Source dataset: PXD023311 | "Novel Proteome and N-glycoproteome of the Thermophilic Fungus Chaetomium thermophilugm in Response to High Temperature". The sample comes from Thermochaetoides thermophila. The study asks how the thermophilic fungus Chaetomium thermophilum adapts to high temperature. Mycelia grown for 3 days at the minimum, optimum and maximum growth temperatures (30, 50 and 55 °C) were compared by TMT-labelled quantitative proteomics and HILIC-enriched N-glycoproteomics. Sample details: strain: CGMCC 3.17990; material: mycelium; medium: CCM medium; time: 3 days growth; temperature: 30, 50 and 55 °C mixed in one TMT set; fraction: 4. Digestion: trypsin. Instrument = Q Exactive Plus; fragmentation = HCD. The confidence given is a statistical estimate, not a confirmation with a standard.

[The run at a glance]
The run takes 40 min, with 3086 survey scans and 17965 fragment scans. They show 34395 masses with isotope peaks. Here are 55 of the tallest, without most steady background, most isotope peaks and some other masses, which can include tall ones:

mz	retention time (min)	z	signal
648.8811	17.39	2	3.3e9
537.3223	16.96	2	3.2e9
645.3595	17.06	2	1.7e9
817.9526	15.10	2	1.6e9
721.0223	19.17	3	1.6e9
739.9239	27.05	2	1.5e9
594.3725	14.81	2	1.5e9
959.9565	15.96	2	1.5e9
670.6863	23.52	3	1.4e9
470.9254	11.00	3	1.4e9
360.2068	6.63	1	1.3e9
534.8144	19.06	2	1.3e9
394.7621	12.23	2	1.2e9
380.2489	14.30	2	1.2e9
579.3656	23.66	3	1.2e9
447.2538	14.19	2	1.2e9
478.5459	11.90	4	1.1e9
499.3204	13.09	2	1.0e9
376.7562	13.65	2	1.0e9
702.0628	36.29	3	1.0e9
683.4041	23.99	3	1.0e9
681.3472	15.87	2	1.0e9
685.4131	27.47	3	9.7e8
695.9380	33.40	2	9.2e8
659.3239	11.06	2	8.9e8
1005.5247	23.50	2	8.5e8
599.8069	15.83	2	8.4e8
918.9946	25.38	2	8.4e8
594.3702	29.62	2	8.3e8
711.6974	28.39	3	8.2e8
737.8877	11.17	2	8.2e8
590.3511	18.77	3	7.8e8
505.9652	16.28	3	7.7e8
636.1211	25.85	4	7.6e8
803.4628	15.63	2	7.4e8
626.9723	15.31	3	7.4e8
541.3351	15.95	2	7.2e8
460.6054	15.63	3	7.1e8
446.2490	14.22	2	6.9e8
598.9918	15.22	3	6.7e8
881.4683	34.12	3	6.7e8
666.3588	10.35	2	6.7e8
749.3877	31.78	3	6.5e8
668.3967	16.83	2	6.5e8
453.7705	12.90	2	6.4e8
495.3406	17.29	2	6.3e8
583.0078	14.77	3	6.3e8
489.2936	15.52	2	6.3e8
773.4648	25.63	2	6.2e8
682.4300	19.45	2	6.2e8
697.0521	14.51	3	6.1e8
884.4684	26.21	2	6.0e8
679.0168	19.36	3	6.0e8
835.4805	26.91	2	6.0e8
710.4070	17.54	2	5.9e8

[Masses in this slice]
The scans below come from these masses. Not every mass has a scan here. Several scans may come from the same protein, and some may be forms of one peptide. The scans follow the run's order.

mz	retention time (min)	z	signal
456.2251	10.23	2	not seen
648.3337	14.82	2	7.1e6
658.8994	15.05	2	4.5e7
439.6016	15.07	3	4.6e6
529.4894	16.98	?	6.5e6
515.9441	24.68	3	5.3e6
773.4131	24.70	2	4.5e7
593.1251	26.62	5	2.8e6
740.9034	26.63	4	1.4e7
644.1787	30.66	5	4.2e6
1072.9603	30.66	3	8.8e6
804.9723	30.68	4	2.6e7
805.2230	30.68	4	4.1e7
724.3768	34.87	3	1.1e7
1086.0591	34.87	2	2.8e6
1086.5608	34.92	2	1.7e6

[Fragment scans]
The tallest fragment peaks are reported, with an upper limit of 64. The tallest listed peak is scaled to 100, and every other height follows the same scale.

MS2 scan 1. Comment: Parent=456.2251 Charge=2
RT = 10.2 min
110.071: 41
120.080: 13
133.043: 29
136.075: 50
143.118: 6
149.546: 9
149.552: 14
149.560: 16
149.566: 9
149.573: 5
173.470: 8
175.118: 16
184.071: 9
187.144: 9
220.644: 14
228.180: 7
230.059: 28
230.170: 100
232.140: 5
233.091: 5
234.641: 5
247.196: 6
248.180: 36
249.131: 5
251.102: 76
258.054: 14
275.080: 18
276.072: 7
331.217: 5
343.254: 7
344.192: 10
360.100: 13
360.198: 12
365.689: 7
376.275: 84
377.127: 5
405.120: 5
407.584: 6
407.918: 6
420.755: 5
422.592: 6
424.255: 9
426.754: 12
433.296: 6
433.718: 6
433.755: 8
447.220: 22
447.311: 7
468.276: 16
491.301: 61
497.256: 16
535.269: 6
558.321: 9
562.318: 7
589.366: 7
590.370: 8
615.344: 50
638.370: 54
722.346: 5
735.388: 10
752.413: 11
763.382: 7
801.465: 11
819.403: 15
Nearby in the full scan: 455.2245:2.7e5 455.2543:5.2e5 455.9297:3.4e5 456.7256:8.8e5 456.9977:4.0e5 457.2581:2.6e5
Likeliest peptide: unidentified

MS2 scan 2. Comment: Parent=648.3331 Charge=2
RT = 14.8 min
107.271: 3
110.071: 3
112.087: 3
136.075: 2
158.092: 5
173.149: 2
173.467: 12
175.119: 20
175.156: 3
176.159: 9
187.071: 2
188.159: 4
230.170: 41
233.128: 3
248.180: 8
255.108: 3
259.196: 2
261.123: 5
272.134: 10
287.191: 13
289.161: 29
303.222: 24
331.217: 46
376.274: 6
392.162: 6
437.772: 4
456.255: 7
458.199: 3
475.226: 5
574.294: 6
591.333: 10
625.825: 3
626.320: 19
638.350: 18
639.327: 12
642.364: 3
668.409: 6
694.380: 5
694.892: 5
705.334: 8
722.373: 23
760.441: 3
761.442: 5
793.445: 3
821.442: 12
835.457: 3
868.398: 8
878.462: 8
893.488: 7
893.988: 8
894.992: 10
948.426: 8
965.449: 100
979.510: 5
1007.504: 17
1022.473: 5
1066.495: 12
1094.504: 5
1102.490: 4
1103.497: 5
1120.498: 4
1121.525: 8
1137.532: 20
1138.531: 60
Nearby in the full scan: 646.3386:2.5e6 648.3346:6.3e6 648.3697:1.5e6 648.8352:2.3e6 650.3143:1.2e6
Likeliest peptide: [TMT6plex]-TPYMVGENR
How sure: 0.99
Other candidates: n/a
Peak labels: 965.449 y8, 331.217 b1, 230.170 cleaved tag, 289.161 y2, 303.222 a1, 722.373 b4, 175.119 y1, 1007.504 b7, 639.327 precursor-H2O++, 821.442 b5, 272.134 y2-NH3, 591.333 b3, 878.462 b6, 868.398 y7, 948.426 y8-NH3, 705.334 y6, 392.162 internal PYM, 574.294 y5, 979.510 a7, 158.092 y1-NH3, 261.123 internal PY, 694.380 a4, 475.226 y4, 793.445 a5, 112.087 imm. R-NH3, 458.199 y4-NH3, 233.128 internal PY-CO, 187.071 internal GE, 136.075 imm. Y

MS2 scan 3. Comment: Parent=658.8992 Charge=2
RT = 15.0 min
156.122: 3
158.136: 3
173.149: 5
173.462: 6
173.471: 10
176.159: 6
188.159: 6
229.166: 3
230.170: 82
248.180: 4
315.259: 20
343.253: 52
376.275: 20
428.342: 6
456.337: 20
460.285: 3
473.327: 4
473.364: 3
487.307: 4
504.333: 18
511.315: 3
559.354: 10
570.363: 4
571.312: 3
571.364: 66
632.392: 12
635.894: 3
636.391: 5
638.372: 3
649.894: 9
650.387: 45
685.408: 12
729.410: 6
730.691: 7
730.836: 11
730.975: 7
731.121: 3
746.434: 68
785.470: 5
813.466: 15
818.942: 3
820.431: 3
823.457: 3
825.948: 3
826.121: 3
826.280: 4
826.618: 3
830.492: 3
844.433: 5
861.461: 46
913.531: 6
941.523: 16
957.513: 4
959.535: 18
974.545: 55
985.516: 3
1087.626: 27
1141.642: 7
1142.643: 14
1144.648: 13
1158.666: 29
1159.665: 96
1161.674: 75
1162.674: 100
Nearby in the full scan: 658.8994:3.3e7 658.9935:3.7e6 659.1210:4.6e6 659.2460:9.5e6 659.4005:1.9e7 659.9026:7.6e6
Likeliest peptide: [TMT6plex]-LIDNQQK[TMT6plex]
How sure: 0.99
Other candidates: n/a
Peak labels: 230.170 cleaved tag, 746.434 y4, 571.364 b3, 974.545 y6, 343.253 b1, 861.461 y5, 650.387 precursor-NH3++, 315.259 a1, 456.337 b2, 376.275 y1, 504.333 y2, 941.523 b6, 813.466 b5, 632.392 y3, 685.408 b4, 649.894 precursor-H2O++, 913.531 a6, 729.410 y4-NH3, 428.342 a2, 844.433 y5-NH3, 785.470 a5, 957.513 y6-NH3, 487.307 y2-NH3

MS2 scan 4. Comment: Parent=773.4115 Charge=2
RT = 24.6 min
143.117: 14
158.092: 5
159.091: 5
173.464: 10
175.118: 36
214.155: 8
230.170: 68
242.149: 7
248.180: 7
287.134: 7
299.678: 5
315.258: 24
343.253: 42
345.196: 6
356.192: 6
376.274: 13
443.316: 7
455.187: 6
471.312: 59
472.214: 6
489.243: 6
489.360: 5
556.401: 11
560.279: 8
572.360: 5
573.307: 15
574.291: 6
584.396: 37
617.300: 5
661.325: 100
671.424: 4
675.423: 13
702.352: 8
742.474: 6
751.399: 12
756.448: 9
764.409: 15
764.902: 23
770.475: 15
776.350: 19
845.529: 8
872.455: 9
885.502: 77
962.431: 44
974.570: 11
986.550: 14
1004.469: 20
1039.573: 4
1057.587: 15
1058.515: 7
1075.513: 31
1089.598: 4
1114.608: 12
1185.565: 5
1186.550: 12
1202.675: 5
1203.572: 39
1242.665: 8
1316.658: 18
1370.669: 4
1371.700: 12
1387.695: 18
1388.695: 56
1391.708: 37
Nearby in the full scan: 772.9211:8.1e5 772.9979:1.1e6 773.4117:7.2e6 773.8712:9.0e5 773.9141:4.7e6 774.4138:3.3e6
Likeliest peptide: [TMT6plex]-LQIWDTAGQER
How sure: 0.85
Other candidates: [TMT6plex]-LQLWDTAGQER, probability 0.10
Mass alone cannot separate the I and L versions.
Peak labels, assuming the first: 661.325 y6, 885.502 b5, 230.170 cleaved tag, 471.312 b2, 962.431 y8, 343.253 b1, 1203.572 y10, 584.396 b3, 175.118 y1, 1075.513 y9, 315.258 a1, 764.902 precursor-NH3++, 776.350 y7, 770.475 b4, 1057.587 b7, 764.409 precursor-H2O++, 986.550 b6, 1186.550 y10-NH3, 1114.608 b8, 1371.700 b10, 556.401 a3, 1242.665 b9, 214.155 internal QI-CO, 560.279 y5, 443.316 a2, 242.149 internal QI, 287.134 y2-NH3, 489.243 y4, 472.214 y4-NH3, 158.092 y1-NH3, 1185.565 y10-H2O, 159.091 imm. W, 1039.573 b7-H2O

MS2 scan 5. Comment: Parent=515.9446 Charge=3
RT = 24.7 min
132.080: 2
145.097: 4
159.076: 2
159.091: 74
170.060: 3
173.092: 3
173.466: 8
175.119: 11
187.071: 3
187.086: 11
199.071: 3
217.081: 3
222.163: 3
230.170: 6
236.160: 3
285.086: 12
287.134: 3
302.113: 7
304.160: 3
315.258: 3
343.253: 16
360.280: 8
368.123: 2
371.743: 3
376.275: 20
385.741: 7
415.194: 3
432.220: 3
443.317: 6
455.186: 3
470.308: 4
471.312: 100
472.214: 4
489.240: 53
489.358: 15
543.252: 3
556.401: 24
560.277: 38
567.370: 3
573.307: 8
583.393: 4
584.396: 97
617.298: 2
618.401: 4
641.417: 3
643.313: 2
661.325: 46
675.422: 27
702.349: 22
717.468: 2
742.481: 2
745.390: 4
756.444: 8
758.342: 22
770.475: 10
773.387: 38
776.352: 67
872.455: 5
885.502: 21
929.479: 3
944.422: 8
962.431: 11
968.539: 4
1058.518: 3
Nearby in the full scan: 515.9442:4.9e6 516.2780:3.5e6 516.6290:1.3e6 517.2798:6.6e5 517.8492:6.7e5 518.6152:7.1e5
Same neutral mass as scan 4, in a different charge state and at about the same time. Shared peaks include scan 4's b4, b5, y1, y4, y5, y6, y7 and y8.
Likeliest peptide: [TMT6plex]-LQIWDTAGQER
How sure: 0.85
Other candidates: [TMT6plex]-LQLWDTAGQER, probability 0.10
Mass alone cannot separate the I and L versions.
Peak labels, assuming the first: 471.312 b2, 584.396 b3, 159.091 imm. W, 776.352 y7, 489.240 y4, 661.325 y6, 560.277 y5, 556.401 a3, 758.342 y7-H2O, 885.502 b5, 343.253 b1, 175.119 y1, 962.431 y8, 770.475 b4, 944.422 y8-H2O, 302.113 internal WD, 230.170 cleaved tag, 443.317 a2, 145.097 internal TA-CO, 968.539 b6-H2O, 472.214 y4-NH3, 304.160 y2, 287.134 y2-NH3, 432.220 y3, 567.370 b3-NH3, 315.258 a1, 543.252 y5-NH3, 173.092 internal TA, 415.194 y3-NH3, 217.081 internal DT, 199.071 internal DT-H2O, 742.481 a4, 643.313 y6-H2O

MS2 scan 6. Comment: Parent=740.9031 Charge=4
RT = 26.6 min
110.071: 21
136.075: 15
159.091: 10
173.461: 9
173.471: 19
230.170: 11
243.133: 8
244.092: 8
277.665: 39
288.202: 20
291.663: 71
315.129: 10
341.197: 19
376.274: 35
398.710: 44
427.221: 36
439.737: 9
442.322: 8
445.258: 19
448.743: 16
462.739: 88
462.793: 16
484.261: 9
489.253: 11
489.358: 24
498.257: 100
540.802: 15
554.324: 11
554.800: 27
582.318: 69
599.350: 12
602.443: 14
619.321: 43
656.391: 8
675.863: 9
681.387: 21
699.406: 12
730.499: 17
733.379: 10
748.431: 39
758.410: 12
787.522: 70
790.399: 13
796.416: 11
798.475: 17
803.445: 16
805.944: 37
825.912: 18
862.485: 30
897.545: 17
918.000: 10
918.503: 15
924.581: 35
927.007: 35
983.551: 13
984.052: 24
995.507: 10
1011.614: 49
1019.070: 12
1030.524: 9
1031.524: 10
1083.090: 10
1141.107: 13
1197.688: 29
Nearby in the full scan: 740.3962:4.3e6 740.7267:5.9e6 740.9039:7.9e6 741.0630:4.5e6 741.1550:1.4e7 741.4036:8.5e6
Likeliest peptide: [TMT6plex]-AGSHVN[Deamidated]GAAIEIDGGALWSHGQLLK[TMT6plex]
How sure: 0.99
Other candidates: n/a
Peak labels: 498.257 b9++, 462.739 b8++, 291.663 b4++, 787.522 y5, 582.318 b4, 1011.614 y7, 398.710 b6++, 619.321 b11++, 748.431 y12++, 805.944 y13++, 427.221 b7++, 376.274 y1, 924.581 y6, 927.007 y15++, 862.485 y14++, 1197.688 y8, 554.800 b10++, 984.052 y16++ isotope, 489.358 y2, 681.387 b5, 110.071 imm. H, 341.197 b5++, 445.258 b3, 825.912 b16++, 730.499 y4, 462.793 y6++, 918.503 y15-H2O++ isotope, 602.443 y3, 983.551 y16++, 790.399 b15++, 599.350 y8++, 1019.070 y17++, 489.253 b9-H2O++, 230.170 cleaved tag, 796.416 b6, 554.324 a4, 315.129 internal N[Deamidated]GAA, 918.000 y15-H2O++, 159.091 imm. W, 1083.090 y19++, 733.379 b13++, 995.507 b9, 675.863 b12++, 243.133 internal IE, 244.092 internal N[Deamidated]GA

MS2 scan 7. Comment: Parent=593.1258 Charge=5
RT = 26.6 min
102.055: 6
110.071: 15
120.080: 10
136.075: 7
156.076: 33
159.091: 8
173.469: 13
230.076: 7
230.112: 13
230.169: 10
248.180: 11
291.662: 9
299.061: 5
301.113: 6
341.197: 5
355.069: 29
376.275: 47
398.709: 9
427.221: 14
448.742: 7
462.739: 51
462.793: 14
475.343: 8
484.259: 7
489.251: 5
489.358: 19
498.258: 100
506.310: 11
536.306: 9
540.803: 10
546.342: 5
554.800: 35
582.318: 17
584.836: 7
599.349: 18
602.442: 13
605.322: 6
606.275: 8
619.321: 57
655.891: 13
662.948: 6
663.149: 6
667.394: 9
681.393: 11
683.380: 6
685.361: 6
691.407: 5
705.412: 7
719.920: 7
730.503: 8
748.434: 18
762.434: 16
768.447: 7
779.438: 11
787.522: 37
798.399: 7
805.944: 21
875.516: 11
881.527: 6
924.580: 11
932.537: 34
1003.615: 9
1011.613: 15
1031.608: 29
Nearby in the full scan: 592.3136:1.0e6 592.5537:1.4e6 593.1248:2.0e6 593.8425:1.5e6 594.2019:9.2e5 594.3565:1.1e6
Likeliest peptide: [TMT6plex]-AGSHVN[Deamidated]GAAIEIDGGALWSHGQLLK[TMT6plex] as its M+1 isotope
How sure: 0.90
Other candidates: n/a
Peak labels: 498.258 b9++, 619.321 b11++, 462.739 b8++, 376.275 y1, 787.522 y5, 554.800 b10++, 805.944 y13++, 489.358 y2, 748.434 y12++, 599.349 y8++, 582.318 b4, 110.071 imm. H, 1011.613 y7, 427.221 b7++, 462.793 y6++, 655.891 y9++, 602.442 y3, 924.580 y6, 506.310 y7++, 230.169 cleaved tag, 398.709 b6++, 291.662 b4++, 730.503 y4, 159.091 imm. W, 230.076 internal DGG, 719.920 y11++, 102.055 imm. E, 301.113 internal DGGA, 341.197 b5++, 489.251 b9-H2O++, 691.407 y10++

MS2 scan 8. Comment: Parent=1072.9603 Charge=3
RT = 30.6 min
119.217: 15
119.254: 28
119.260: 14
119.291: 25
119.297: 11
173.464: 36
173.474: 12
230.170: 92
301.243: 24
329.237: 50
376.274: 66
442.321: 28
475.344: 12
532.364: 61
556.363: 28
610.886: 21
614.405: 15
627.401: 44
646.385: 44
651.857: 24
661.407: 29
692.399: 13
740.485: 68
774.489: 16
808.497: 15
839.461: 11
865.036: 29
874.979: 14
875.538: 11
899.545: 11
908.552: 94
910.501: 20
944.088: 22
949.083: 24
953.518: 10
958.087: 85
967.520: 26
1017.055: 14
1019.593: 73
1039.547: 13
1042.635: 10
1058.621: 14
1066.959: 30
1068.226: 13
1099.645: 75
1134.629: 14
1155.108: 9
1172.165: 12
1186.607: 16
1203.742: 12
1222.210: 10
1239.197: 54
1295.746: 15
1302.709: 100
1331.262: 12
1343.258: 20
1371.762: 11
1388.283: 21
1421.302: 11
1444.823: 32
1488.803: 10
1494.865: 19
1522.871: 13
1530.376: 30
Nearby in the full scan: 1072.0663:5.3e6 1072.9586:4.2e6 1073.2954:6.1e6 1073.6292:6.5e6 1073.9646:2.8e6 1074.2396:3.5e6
Likeliest peptide: [TMT6plex]-VLNALPNLRPGAVAISVPADGSTLEGVK[TMT6plex]
How sure: 0.99
Other candidates: n/a
Peak labels: 1302.709 y11, 908.552 b16++, 230.170 cleaved tag, 958.087 b17++, 1099.645 b20++, 1019.593 y8, 740.485 b5, 376.274 y1, 532.364 y3, 1239.197 y23++, 329.237 b1, 627.401 b4, 1444.823 y27++, 1066.959 precursor-H2O+++, 865.036 b15++, 661.407 y4, 442.321 b2, 556.363 b3, 651.857 y11++, 301.243 a1, 949.083 b17-H2O++, 1388.283 y26++, 610.886 b9++, 1343.258 b25++, 774.489 y5, 808.497 b14++, 1295.746 y24++, 475.344 y2, 1331.262 y25++, 1203.742 b9-NH3, 1371.762 b26++, 875.538 y6, 1421.302 b27++, 899.545 b16-H2O++, 1488.803 y13

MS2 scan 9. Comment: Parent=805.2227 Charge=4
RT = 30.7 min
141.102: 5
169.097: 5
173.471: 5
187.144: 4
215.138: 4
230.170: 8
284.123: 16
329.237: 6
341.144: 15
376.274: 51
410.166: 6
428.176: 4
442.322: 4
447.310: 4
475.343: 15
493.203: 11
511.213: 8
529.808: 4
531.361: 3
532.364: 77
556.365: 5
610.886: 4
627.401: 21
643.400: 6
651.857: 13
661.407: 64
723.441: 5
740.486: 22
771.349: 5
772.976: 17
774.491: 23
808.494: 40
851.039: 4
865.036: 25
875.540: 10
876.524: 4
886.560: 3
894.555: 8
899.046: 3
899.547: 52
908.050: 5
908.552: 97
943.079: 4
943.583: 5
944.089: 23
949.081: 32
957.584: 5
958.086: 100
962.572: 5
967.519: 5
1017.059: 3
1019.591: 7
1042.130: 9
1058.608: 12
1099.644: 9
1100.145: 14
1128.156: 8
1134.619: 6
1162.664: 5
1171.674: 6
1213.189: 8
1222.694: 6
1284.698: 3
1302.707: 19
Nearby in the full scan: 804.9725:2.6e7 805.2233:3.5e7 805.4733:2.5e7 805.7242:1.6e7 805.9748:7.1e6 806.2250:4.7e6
Likeliest peptide: [TMT6plex]-VLNALPNLRPGAVAISVPADGSTLEGVK[TMT6plex] as its M+1 isotope
How sure: 0.99
Other candidates: n/a
Peak labels: 958.086 b17++, 908.552 b16++, 532.364 y3, 661.407 y4, 899.547 b16-H2O++, 376.274 y1, 808.494 b14++, 949.081 b17-H2O++, 865.036 b15++, 774.491 y5, 740.486 b5, 627.401 b4, 1302.707 y11, 772.976 b13++, 284.123 internal PAD, 475.343 y2, 341.144 internal PADG, 1100.145 b20++ isotope, 651.857 y11++, 875.540 y6, 1099.644 b20++, 1042.130 b19++, 1213.189 b23-H2O++, 1128.156 b21++, 230.170 cleaved tag, 1019.591 y8, 329.237 b1, 1134.619 y9, 643.400 y4-H2O, 1171.674 b22++, 556.365 b3, 169.097 internal PA, 141.102 internal PA-CO, 1162.664 b22-H2O++, 723.441 b12++, 962.572 y7, 610.886 b9++, 187.144 internal TL-CO, 215.138 internal TL, 442.322 b2, 428.176 internal PADGS, 1284.698 y11-H2O

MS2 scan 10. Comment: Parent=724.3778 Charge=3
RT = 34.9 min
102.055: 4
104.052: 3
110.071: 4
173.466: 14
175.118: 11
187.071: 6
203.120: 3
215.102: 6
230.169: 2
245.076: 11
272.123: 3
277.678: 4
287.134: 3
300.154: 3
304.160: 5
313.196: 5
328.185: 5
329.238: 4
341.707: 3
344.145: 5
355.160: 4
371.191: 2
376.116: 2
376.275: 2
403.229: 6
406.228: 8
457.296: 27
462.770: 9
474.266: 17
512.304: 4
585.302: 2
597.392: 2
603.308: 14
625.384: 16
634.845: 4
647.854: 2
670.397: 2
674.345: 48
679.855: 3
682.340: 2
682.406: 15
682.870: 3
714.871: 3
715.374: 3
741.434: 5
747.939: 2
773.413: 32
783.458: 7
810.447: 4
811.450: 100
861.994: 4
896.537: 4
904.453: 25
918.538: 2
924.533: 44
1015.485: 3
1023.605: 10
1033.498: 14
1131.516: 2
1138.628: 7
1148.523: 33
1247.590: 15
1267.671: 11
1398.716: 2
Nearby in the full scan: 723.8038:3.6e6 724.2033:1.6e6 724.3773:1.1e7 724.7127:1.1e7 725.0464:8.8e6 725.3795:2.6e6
Likeliest peptide: [TMT6plex]-VQPAGEIVDEMVAEAVER
How sure: 0.99
Other candidates: n/a
Peak labels: 811.450 b6, 674.345 y6, 924.533 b7, 1148.523 y10, 773.413 y7, 457.296 b2, 904.453 y8, 474.266 y4, 625.384 b4, 1247.590 y11, 682.406 b5, 603.308 y5, 1033.498 y9, 245.076 internal DE, 175.118 y1, 1267.671 b10, 1023.605 b8, 783.458 a6, 1138.628 b9, 215.102 internal VD, 403.229 y3, 187.071 internal GE, 344.145 internal VDE, 328.185 internal IVD, 304.160 y2, 102.055 imm. E, 329.238 b1, 896.537 a7, 355.160 internal PAGE, 1015.485 y9-H2O, 300.154 internal GEI, 104.052 imm. M, 272.123 internal AEA, 287.134 y2-NH3, 597.392 a4, 1398.716 b11, 230.169 cleaved tag, 376.116 internal DEM, 585.302 y5-H2O, 371.191 internal AGEI

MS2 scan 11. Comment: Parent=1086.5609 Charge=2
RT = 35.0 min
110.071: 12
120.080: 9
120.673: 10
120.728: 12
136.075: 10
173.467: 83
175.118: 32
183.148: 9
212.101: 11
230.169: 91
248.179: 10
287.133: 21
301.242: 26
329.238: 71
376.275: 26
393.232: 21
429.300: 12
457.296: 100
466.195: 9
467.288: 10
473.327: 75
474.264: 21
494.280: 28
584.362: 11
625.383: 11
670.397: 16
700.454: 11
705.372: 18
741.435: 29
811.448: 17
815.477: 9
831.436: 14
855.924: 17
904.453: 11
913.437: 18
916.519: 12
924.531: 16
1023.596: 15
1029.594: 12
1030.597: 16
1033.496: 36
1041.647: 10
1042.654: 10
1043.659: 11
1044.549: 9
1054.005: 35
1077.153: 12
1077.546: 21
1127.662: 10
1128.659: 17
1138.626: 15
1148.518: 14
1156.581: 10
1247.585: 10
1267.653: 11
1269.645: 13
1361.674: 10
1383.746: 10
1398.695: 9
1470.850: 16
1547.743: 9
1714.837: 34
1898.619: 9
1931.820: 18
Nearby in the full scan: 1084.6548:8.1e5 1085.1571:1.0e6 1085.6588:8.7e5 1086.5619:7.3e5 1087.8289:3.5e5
Likeliest peptide: [TMT6plex]-VQPAGEIVDEMVAEAVER as its M+1 isotope
How sure: 0.99
Other candidates: n/a
Peak labels: 457.296 b2, 230.169 cleaved tag, 329.238 b1, 1033.496 y9, 1714.837 y16, 175.118 y1, 301.242 a1, 287.133 y2-NH3, 474.264 y4, 1077.546 precursor-NH3++, 913.437 y17-NH3++, 811.448 b6, 924.531 b7, 1023.596 b8, 1138.626 b9, 1148.518 y10, 429.300 a2, 904.453 y8, 625.383 b4, 1267.653 b10, 1247.585 y11, 1398.695 b11

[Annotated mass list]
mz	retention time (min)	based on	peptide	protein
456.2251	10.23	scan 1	unknown	-
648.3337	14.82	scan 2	[TMT6plex]-TPYMVGENR	Putative transporter protein (G0S312)
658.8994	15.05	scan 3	[TMT6plex]-LIDNQQK[TMT6plex]	GTP-binding protein (G0S584)
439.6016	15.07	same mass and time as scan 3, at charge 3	[TMT6plex]-LIDNQQK[TMT6plex]	GTP-binding protein (G0S584)
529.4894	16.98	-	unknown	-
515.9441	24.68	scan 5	[TMT6plex]-LQIWDTAGQER	GTP-binding protein (G0S584)
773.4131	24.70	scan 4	[TMT6plex]-LQIWDTAGQER	GTP-binding protein (G0S584)
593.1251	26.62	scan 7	[TMT6plex]-AGSHVN[Deamidated]GAAIEIDGGALWSHGQLLK[TMT6plex] as its M+1 isotope	Reductase-like protein (G0SGZ3)
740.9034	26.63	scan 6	[TMT6plex]-AGSHVN[Deamidated]GAAIEIDGGALWSHGQLLK[TMT6plex]	Reductase-like protein (G0SGZ3)
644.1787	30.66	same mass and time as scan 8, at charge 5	[TMT6plex]-VLNALPNLRPGAVAISVPADGSTLEGVK[TMT6plex]	Reductase-like protein (G0SGZ3)
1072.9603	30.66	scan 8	[TMT6plex]-VLNALPNLRPGAVAISVPADGSTLEGVK[TMT6plex]	Reductase-like protein (G0SGZ3)
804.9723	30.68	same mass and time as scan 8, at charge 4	[TMT6plex]-VLNALPNLRPGAVAISVPADGSTLEGVK[TMT6plex]	Reductase-like protein (G0SGZ3)
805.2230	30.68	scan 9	[TMT6plex]-VLNALPNLRPGAVAISVPADGSTLEGVK[TMT6plex] as its M+1 isotope	Reductase-like protein (G0SGZ3)
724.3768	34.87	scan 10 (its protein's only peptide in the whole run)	[TMT6plex]-VQPAGEIVDEMVAEAVER	2-nitropropane dioxygenase-like protein (G0SGG5) (rests on one peptide)
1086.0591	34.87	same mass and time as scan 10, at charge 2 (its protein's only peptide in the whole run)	[TMT6plex]-VQPAGEIVDEMVAEAVER	2-nitropropane dioxygenase-like protein (G0SGG5) (rests on one peptide)
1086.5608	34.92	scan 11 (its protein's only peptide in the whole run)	[TMT6plex]-VQPAGEIVDEMVAEAVER as its M+1 isotope	2-nitropropane dioxygenase-like protein (G0SGG5) (rests on one peptide)

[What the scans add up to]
- Scans 3, 4 and 5: 2 peptides of GTP-binding protein (CTHT_0032610, G0S584, Chaetomium thermophilum). These scans cover residues 62-72 and 143-149 of its 174 residues.
- Scans 6, 7, 8 and 9: 2 peptides of Reductase-like protein (CTHT_0068090, G0SGZ3, Chaetomium thermophilum). These scans cover residues 61-88 and 257-281 of its 282 residues.